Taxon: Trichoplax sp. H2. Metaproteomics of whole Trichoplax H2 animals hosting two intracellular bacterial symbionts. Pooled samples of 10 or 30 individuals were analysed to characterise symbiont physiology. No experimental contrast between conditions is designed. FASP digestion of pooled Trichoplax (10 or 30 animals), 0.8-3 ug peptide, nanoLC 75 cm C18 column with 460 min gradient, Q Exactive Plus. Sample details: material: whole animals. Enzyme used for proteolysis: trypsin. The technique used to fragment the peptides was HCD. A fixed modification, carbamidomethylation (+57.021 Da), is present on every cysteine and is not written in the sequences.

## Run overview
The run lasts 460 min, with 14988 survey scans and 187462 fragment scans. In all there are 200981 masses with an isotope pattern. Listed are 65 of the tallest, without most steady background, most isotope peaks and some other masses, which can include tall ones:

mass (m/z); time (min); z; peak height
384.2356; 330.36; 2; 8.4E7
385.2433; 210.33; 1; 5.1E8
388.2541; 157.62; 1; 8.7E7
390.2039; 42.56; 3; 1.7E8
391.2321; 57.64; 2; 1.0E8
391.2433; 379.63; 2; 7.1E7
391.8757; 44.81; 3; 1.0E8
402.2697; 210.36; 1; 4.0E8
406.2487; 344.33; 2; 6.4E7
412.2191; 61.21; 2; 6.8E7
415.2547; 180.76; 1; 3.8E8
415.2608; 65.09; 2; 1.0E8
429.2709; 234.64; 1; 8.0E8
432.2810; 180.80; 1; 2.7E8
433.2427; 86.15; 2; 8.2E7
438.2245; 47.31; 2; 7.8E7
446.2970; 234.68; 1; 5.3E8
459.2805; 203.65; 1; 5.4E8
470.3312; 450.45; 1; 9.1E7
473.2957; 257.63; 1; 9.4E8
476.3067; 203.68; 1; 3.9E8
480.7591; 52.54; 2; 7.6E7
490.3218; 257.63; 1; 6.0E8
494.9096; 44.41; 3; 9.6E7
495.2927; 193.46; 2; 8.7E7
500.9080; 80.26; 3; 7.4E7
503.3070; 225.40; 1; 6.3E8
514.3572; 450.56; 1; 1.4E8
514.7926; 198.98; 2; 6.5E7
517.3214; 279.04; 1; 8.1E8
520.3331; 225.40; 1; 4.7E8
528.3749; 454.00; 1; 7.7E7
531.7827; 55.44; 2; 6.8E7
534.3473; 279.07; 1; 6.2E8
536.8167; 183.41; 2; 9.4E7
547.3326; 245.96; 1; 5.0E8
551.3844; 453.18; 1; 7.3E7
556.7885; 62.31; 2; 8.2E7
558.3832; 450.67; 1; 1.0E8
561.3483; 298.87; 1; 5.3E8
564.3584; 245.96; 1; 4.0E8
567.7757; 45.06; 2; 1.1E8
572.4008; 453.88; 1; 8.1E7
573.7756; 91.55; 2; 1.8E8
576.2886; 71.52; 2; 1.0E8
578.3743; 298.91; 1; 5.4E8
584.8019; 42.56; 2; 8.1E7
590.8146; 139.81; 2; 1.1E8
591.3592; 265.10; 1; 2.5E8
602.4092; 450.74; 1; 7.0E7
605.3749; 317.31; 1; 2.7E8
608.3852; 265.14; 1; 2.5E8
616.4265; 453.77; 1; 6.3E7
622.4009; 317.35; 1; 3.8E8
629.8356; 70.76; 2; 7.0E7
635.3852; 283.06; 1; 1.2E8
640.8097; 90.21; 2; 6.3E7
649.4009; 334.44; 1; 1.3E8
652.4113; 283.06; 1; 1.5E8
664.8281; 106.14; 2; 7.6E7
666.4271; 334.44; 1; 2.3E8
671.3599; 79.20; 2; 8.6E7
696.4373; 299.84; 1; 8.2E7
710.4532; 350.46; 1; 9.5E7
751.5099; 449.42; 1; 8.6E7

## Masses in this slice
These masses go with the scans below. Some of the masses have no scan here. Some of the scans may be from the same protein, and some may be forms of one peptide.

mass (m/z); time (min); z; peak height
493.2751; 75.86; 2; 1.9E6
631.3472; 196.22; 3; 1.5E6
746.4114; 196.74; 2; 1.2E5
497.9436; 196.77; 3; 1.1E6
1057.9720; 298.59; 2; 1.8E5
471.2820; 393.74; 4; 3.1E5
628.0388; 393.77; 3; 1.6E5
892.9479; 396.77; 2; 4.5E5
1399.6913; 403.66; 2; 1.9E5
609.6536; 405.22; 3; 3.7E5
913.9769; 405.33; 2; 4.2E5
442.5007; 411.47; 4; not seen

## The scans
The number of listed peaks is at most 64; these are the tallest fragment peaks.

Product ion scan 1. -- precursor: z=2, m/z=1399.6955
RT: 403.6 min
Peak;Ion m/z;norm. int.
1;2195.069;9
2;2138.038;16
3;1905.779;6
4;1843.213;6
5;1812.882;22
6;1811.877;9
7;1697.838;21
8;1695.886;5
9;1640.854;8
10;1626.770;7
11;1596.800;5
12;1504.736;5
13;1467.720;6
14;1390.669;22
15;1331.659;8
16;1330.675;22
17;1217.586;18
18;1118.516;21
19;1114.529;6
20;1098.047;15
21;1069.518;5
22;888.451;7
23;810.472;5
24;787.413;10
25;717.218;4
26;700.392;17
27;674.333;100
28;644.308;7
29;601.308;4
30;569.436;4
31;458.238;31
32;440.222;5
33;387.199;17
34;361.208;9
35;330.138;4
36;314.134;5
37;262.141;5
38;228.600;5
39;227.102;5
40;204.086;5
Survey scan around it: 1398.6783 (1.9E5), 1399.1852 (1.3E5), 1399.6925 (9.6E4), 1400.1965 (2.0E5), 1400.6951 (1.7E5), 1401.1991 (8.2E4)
Peptide: SIWAFGPEVNGPNVLVDDTLPSEVDK - 0.99
Fragment ions:
  227.102 int(PE)
  262.141 y2
  314.134 int(PSE)
  361.208 y3
  387.199 b3
  440.222 b4-H2O
  458.238 b4
  644.308 b6-H2O
  674.333 y6
  787.413 y7
  888.451 y8
  1118.516 y10
  1217.586 y11
  1330.675 y12
  1390.669 prec-H2O^2
  1640.854 y15
  1697.838 y16
  1811.877 y17

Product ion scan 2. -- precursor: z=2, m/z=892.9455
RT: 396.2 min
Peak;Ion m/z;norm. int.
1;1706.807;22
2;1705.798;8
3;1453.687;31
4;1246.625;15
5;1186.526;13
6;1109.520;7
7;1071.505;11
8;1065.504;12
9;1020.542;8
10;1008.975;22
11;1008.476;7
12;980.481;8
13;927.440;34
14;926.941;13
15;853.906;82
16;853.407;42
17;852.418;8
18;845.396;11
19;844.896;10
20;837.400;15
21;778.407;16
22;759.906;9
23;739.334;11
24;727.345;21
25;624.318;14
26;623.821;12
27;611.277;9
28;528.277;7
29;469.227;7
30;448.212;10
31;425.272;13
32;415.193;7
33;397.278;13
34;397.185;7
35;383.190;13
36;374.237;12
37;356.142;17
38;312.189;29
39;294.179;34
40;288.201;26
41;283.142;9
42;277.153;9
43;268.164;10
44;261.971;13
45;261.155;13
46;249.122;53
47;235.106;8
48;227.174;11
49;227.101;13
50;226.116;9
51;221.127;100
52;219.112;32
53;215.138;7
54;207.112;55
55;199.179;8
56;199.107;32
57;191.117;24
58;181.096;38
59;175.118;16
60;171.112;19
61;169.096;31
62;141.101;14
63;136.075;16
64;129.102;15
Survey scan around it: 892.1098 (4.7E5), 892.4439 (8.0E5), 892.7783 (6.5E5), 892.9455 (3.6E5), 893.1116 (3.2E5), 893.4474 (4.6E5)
Peptide: AFIPAVDSFGFETDLR - 0.90
Fragment ions:
  175.118 y1
  191.117 a2
  219.112 b2
  288.201 y2
  727.345 y13^2
  837.400 y7
  1071.505 y9
  1186.526 y10
  1453.687 y13
Likely co-fragmented peptide: SFPTLIYFPAGENKEQIQYSGER, 3+, precursor 892.11. Ions: b2 235.106, y4 448.212, y5 611.277, y6 739.334, y7 852.418, y9 1109.520, y15 1705.798

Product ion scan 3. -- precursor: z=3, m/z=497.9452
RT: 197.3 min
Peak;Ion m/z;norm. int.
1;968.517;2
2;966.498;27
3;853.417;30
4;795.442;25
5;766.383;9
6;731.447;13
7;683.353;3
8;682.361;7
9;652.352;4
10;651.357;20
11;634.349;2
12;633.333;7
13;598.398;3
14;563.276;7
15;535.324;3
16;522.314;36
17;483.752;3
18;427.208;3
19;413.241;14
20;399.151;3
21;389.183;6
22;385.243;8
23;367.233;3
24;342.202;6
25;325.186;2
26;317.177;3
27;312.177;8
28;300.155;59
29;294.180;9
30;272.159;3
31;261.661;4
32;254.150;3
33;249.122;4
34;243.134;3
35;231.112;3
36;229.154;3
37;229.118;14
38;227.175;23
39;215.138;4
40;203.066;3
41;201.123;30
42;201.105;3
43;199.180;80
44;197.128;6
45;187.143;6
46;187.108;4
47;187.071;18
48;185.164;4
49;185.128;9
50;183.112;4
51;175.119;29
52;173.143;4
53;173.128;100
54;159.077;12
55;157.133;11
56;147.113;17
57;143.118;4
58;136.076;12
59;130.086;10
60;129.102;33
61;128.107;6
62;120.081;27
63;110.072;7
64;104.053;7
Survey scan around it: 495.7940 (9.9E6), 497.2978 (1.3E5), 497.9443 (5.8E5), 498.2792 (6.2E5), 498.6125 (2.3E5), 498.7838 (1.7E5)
Peptide: ILDAIISDEPIHR - 0.99
Fragment ions:
  110.072 immonium H
  175.119 y1
  199.180 a2
  227.175 b2
  261.661 y4^2
  300.155 int(LDA)
  312.177 y2
  317.177 y5-H2O^2
  342.202 b3
  385.243 a4
  413.241 b4
  427.208 y7^2
  483.752 y8^2
  522.314 y4
  633.333 y11^2
  651.357 y5
  766.383 y6
  853.417 y7
  966.498 y8

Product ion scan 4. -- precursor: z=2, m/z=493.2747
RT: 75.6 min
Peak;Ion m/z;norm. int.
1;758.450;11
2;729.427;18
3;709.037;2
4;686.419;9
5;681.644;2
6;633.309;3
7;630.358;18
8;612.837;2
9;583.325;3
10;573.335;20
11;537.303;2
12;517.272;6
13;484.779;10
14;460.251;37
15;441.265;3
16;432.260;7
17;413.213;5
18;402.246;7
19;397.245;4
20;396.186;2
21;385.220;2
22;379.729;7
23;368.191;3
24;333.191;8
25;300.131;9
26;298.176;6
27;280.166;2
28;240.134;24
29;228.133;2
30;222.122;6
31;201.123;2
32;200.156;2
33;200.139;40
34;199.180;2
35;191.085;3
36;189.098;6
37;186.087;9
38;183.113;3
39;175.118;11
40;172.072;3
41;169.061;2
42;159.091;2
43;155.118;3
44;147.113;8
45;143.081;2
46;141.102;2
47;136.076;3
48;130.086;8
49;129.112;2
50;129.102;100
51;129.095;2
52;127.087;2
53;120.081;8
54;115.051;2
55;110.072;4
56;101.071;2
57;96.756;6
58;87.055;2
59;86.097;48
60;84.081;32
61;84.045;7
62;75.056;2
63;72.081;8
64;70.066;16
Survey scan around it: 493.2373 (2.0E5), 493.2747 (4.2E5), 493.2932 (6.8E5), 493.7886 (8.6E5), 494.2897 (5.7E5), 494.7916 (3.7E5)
Peptide: GGGQIIPTSR - 0.99
Fragment ions:
  70.066 immonium P
  84.045 immonium Q-NH3
  86.097 immonium L/I
  87.055 a2
  101.071 immonium Q
  115.051 b2
  129.112 immonium R
  172.072 b3
  175.118 y1
  300.131 b4
  385.220 a5
  396.186 b5-NH3
  413.213 b5
  460.251 y4
  573.335 y5
  686.419 y6

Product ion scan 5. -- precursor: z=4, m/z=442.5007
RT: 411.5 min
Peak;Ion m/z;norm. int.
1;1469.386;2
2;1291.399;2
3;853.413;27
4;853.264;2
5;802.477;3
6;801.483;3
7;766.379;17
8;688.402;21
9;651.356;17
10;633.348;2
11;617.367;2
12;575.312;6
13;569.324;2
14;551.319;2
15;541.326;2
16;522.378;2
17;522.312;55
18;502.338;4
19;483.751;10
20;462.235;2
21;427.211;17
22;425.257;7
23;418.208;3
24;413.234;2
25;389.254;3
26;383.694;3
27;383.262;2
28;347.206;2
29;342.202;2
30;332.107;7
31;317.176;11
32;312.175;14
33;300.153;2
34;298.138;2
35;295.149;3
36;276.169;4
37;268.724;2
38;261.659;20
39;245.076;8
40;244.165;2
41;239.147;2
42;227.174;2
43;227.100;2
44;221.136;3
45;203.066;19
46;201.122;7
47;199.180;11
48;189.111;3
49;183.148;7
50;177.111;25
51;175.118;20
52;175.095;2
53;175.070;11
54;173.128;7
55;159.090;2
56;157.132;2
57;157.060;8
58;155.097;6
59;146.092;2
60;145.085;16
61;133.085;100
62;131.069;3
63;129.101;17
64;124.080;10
Compared with scan 3, this peptide measures about 275.16 Da heavier. The peaks in common include that scan's y2, y4, y4^2, y5, y6, y7, y7^2 and y8^2. Shifted by that mass: that scan's b2 to 502.338 (b4 here), b3 to 617.367 (b5 here), b4 to 688.402 (b6 here).
Peptide: FKILDAIISDEPIHR - 0.99
Fragment ions:
  173.128 int(IS-CO)
  175.070 int(SD-CO)
  175.118 y1
  199.180 int(IL-CO)
  201.122 int(IS)
  203.066 int(SD)
  227.100 int(EP)
  227.174 int(IL)
  245.076 int(DE)
  261.659 y4^2
  276.169 b2
  295.149 y2-NH3
  300.153 int(LDA)
  312.175 y2
  317.176 y5-H2O^2
  332.107 int(SDE)
  342.202 int(ILD)
  383.694 y6^2
  389.254 b3
  418.208 y7-H2O^2
  425.257 y3
  427.211 y7^2
  483.751 y8^2
  502.338 b4
  522.312 y4
  617.367 b5
  633.348 y5-H2O
  651.356 y5
  688.402 b6
  766.379 y6
  801.483 b7
  853.413 y7

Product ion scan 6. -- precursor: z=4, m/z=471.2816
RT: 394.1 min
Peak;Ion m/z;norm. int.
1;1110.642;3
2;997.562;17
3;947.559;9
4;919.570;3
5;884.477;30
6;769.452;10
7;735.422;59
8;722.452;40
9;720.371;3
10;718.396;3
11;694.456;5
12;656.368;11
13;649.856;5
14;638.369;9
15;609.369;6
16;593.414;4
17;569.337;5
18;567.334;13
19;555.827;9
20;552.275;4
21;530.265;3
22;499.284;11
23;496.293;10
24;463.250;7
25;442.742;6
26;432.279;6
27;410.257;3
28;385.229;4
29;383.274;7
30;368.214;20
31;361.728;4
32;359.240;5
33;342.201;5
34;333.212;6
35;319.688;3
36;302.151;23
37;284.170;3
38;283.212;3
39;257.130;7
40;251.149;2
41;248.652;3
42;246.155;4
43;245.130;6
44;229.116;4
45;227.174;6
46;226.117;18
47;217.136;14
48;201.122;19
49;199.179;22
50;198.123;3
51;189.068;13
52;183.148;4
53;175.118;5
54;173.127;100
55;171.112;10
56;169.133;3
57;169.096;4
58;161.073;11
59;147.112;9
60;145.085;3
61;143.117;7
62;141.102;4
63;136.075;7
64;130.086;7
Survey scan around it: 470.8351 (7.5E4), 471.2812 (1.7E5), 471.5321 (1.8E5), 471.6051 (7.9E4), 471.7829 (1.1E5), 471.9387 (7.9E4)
Peptide: SILIRPLEPQPAAHLAR - 0.99
Fragment ions:
  173.127 a2
  175.118 y1
  201.122 b2
  246.155 y2
  248.652 y4^2
  284.170 y5^2
  319.688 y6^2
  359.240 y3
  368.214 y7^2
  383.274 int(LIR)
  496.293 y4
  567.334 y5
  638.369 y6
  718.396 y7-NH3
  735.422 y7

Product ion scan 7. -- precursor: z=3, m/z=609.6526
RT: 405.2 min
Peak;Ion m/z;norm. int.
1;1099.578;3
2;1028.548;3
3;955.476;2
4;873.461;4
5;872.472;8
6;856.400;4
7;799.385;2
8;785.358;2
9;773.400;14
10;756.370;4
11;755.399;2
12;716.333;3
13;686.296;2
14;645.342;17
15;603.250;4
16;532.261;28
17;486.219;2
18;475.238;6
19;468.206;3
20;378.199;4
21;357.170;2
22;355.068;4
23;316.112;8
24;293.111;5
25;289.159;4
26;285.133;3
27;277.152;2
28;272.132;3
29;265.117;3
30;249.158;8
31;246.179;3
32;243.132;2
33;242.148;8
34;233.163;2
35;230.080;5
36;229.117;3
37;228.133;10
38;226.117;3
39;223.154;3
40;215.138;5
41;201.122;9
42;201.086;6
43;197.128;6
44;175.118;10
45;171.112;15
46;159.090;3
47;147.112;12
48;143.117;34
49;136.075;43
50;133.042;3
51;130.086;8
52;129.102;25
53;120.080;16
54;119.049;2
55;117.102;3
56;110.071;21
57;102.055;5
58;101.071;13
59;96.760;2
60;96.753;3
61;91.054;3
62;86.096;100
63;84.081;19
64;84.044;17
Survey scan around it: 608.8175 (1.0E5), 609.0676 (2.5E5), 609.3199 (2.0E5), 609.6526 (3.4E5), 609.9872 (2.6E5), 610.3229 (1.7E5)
Peptide: GIAEDIEAGVVQIGWNR - 0.99
Fragment ions:
  84.044 immonium E-H2O
  86.096 immonium L/I
  101.071 immonium Q
  102.055 immonium E
  143.117 a2
  159.090 immonium W
  171.112 b2
  175.118 y1
  201.086 int(AE)
  201.122 int(DI-CO)
  215.138 int(IE-CO)
  228.133 int(VQ)
  229.117 int(DI)
  242.148 b3
  243.132 int(IE)
  272.132 y2-NH3
  289.159 y2
  316.112 int(AED)
  468.206 b5-H2O
  475.238 y3
  486.219 b5
  532.261 y4
  645.342 y5
  756.370 y6-NH3
  773.400 y6
  799.385 b8
  856.400 b9
  872.472 y7
  955.476 b10
  1028.548 y9

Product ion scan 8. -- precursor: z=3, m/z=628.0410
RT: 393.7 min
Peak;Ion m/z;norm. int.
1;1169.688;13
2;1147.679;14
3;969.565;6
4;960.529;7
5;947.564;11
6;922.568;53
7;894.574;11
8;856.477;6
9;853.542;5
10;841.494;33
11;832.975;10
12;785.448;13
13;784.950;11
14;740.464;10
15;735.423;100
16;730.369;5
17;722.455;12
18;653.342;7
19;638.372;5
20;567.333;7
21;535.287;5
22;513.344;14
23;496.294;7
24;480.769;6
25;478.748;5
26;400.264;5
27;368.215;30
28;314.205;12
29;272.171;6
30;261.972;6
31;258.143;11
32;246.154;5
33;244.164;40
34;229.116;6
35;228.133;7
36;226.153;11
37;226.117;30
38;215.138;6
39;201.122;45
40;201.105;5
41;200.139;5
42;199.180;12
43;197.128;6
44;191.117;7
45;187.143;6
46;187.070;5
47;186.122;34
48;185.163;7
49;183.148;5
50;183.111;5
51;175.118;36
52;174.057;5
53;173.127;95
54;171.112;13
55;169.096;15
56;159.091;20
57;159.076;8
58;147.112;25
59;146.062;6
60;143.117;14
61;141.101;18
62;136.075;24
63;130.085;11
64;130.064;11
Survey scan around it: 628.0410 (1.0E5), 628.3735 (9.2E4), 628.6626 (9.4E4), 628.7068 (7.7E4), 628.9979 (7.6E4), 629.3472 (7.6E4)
The same neutral mass as scan 6, at another charge and at about the same time. Shared peaks include that scan's b2, y1, y2, y4, y5, y6, y7 and y7^2.
Peptide: SILIRPLEPQPAAHLAR - 0.99
Fragment ions:
  141.101 int(PA-CO)
  169.096 int(PA)
  173.127 a2
  175.118 y1
  183.111 b2-H2O
  201.122 b2
  226.117 int(PQ)
  246.154 y2
  314.205 b3
  368.215 y7^2
  480.769 y9^2
  496.294 y4
  567.333 y5
  638.372 y6
  735.423 y7
  784.950 y14^2
  785.448 y14^2+i
  832.975 y15-NH3^2
  841.494 y15^2
  894.574 a8
  922.568 b8
  960.529 y9
  1147.679 b10

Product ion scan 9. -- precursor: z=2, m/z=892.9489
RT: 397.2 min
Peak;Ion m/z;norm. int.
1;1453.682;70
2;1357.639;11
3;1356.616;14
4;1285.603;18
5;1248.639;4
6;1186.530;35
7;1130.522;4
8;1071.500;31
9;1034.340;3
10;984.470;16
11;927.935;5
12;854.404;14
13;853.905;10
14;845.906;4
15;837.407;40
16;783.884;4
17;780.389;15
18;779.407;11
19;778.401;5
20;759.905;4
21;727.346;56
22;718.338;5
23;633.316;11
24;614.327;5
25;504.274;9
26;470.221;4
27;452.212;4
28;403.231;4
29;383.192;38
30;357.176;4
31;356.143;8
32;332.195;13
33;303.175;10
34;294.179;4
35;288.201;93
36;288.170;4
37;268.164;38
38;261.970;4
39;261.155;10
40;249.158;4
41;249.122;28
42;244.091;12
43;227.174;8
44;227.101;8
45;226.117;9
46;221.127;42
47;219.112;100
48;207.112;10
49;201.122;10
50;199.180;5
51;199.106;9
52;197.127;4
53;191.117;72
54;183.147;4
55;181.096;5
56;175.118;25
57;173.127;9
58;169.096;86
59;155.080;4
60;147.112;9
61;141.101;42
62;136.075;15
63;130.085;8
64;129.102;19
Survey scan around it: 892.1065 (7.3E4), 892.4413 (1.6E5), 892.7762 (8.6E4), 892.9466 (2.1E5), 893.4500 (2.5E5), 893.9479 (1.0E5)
Same precursor as scan 2. Shared peaks include that scan's b2, y1, y2, y7, y9, y10, y13 and y13^2.
Peptide: AFIPAVDSFGFETDLR - 0.99
Fragment ions:
  141.101 int(PA-CO)
  169.096 int(PA)
  175.118 y1
  191.117 a2
  219.112 b2
  268.164 int(PAV)
  288.201 y2
  332.195 b3
  383.192 int(PAVD)
  403.231 y3
  470.221 int(PAVDS)
  504.274 y4
  633.316 y5
  718.338 y13-H2O^2
  727.346 y13^2
  780.389 y6
  783.884 y14^2
  837.407 y7
  984.470 y8
  1071.500 y9
  1186.530 y10
  1285.603 y11
  1356.616 y12
  1453.682 y13

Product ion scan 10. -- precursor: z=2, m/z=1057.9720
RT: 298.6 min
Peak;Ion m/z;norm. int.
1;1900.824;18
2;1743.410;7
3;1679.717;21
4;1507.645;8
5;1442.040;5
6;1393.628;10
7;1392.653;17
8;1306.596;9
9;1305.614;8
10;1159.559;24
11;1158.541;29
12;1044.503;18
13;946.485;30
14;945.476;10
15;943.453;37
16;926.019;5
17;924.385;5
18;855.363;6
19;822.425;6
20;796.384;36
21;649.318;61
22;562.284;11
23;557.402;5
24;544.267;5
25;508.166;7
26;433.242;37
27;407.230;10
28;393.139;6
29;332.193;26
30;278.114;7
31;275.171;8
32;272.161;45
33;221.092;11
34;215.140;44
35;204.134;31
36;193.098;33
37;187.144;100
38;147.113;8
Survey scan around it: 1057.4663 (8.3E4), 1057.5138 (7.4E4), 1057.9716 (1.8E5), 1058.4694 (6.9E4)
Peptide: unknown

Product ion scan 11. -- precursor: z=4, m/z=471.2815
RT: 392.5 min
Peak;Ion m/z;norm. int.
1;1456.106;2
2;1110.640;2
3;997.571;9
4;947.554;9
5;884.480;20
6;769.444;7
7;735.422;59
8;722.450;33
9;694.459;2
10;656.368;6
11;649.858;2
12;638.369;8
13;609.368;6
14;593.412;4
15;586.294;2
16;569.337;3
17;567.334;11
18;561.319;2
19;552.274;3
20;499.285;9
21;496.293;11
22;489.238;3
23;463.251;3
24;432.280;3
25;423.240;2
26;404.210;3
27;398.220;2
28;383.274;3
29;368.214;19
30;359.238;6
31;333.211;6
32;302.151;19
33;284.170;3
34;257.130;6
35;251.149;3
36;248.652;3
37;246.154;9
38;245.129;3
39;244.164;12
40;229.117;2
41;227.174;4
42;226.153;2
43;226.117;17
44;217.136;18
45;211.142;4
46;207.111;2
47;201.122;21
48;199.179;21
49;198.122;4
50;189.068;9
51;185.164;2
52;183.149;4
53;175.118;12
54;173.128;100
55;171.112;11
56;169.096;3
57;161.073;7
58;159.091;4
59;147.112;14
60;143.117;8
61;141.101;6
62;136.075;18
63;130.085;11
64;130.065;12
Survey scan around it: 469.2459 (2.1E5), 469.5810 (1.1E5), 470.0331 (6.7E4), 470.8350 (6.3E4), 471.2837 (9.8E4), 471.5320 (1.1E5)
The same precursor as scan 6, but 2 min earlier. Recurring here: scan 6's y3, y4, y4^2, y5, y5^2, y6, y7 and y7^2.
Peptide: SILIRPLEPQPAAHLAR - 0.99
Fragment ions:
  141.101 int(PA-CO)
  169.096 int(PA)
  173.128 a2
  175.118 y1
  183.149 int(PL-CO)
  198.122 int(PQ-CO)
  199.179 int(IL-CO)
  201.122 b2
  211.142 int(PL)
  226.117 int(PQ)
  227.174 int(IL)
  246.154 y2
  248.652 y4^2
  251.149 int(HL)
  284.170 y5^2
  359.238 y3
  368.214 y7^2
  383.274 int(LIR)
  496.293 y4
  567.334 y5
  638.369 y6
  735.422 y7

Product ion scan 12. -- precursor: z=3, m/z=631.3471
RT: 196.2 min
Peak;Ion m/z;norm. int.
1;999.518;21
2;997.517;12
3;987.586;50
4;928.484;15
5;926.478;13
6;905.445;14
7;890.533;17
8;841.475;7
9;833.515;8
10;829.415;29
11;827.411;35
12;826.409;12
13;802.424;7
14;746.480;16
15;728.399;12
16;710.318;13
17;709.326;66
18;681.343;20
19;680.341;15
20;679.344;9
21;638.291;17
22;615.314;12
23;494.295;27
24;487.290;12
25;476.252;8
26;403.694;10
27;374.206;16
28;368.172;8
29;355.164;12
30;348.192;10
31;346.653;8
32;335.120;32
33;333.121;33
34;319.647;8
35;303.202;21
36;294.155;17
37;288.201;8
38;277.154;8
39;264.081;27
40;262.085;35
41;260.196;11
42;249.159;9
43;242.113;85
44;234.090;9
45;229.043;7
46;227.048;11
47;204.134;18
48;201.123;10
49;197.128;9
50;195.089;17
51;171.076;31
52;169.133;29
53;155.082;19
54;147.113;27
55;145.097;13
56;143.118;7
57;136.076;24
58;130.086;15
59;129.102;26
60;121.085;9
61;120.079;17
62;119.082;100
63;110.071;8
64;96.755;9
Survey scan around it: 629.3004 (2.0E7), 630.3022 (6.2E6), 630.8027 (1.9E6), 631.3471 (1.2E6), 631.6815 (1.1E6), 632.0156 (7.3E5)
Peptide: GHVTQDAPVPGSPLYIIK - 0.99
Fragment ions:
  110.071 immonium H
  129.102 y1-H2O
  130.086 y1-NH3
  136.076 immonium Y
  147.113 y1
  195.089 b2
  242.113 int(PGS)
  260.196 y2
  294.155 b3
  319.647 b6^2
  346.653 b7-NH3^2
  355.164 b7^2
  374.206 int(PLY)
  403.694 b8^2
  487.290 int(PLYI)
  494.295 y9^2
  615.314 int(PGSPLY)
  638.291 b6
  709.326 b7
  746.480 y6
  833.515 y7
  890.533 y8
  905.445 b9
  987.586 y9

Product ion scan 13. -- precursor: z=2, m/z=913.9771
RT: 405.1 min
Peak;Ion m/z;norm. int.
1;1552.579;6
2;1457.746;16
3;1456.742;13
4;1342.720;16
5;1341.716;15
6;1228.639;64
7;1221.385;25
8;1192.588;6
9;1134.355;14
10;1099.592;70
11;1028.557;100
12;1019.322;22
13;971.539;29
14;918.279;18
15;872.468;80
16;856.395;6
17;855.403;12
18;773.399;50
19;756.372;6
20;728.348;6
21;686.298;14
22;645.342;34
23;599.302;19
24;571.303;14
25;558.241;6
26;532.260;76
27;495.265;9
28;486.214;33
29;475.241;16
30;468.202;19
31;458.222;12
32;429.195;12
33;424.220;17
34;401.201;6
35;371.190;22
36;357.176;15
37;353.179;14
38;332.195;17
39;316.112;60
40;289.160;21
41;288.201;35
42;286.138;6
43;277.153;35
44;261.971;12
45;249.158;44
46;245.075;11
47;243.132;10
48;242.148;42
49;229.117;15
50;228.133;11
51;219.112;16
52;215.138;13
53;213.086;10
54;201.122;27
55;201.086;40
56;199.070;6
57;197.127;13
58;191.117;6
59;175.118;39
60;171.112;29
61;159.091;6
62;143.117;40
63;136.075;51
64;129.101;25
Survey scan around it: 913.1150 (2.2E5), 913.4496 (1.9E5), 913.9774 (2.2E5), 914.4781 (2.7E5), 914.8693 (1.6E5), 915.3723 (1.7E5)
The same neutral mass as scan 7, at another charge and at about the same time. Shared peaks include scan 7's y1, y2, y3, y4, y5, y6, y7 and y9.
Peptide: GIAEDIEAGVVQIGWNR - 0.99
Fragment ions:
  143.117 a2
  159.091 immonium W
  171.112 b2
  175.118 y1
  201.086 int(AE)
  201.122 int(DI-CO)
  215.138 int(IE-CO)
  228.133 int(VQ)
  229.117 int(DI)
  242.148 b3
  243.132 int(IE)
  245.075 int(ED)
  289.160 y2
  316.112 int(AED)
  353.179 b4-H2O
  357.176 int(EAGV)
  371.190 b4
  429.195 int(IAED)
  458.222 a5
  468.202 b5-H2O
  475.241 y3
  486.214 b5
  532.260 y4
  571.303 a6
  599.302 b6
  645.342 y5
  728.348 b7
  756.372 y6-NH3
  773.399 y6
  856.395 b9
  872.468 y7
  971.539 y8
  1028.557 y9
  1099.592 y10
  1228.639 y11
  1341.716 y12
  1342.720 y12+i
  1456.742 y13
  1457.746 y13+i

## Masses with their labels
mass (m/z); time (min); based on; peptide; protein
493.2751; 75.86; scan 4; GGGQIIPTSR; Tr-type G domain-containing protein (B3RQS2)
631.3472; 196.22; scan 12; GHVTQDAPVPGSPLYIIK; Tr-type G domain-containing protein (B3RQS2)
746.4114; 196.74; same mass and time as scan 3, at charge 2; ILDAIISDEPIHR; Tr-type G domain-containing protein (B3RQS2)
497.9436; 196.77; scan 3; ILDAIISDEPIHR; Tr-type G domain-containing protein (B3RQS2)
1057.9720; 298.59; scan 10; unknown; -
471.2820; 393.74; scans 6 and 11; SILIRPLEPQPAAHLAR; Tr-type G domain-containing protein (B3RQS2)
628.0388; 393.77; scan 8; SILIRPLEPQPAAHLAR; Tr-type G domain-containing protein (B3RQS2)
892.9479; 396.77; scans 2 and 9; AFIPAVDSFGFETDLR; Tr-type G domain-containing protein (B3RQS2)
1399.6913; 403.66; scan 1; SIWAFGPEVNGPNVLVDDTLPSEVDK; Tr-type G domain-containing protein (B3RQS2)
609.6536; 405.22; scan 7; GIAEDIEAGVVQIGWNR; Tr-type G domain-containing protein (B3RQS2)
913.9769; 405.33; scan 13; GIAEDIEAGVVQIGWNR; Tr-type G domain-containing protein (B3RQS2)
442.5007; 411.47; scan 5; FKILDAIISDEPIHR; Tr-type G domain-containing protein (B3RQS2)

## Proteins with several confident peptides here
- Scans 1, 2, 3, 4, 5, 6, 7, 8, 9, 11, 12 and 13: 8 peptides of Tr-type G domain-containing protein (TRIADDRAFT_22861, B3RQS2, Trichoplax adhaerens). These scans cover residues 696-712, 732-757, 790-814, 856-889 and 916-932 of its 968 residues.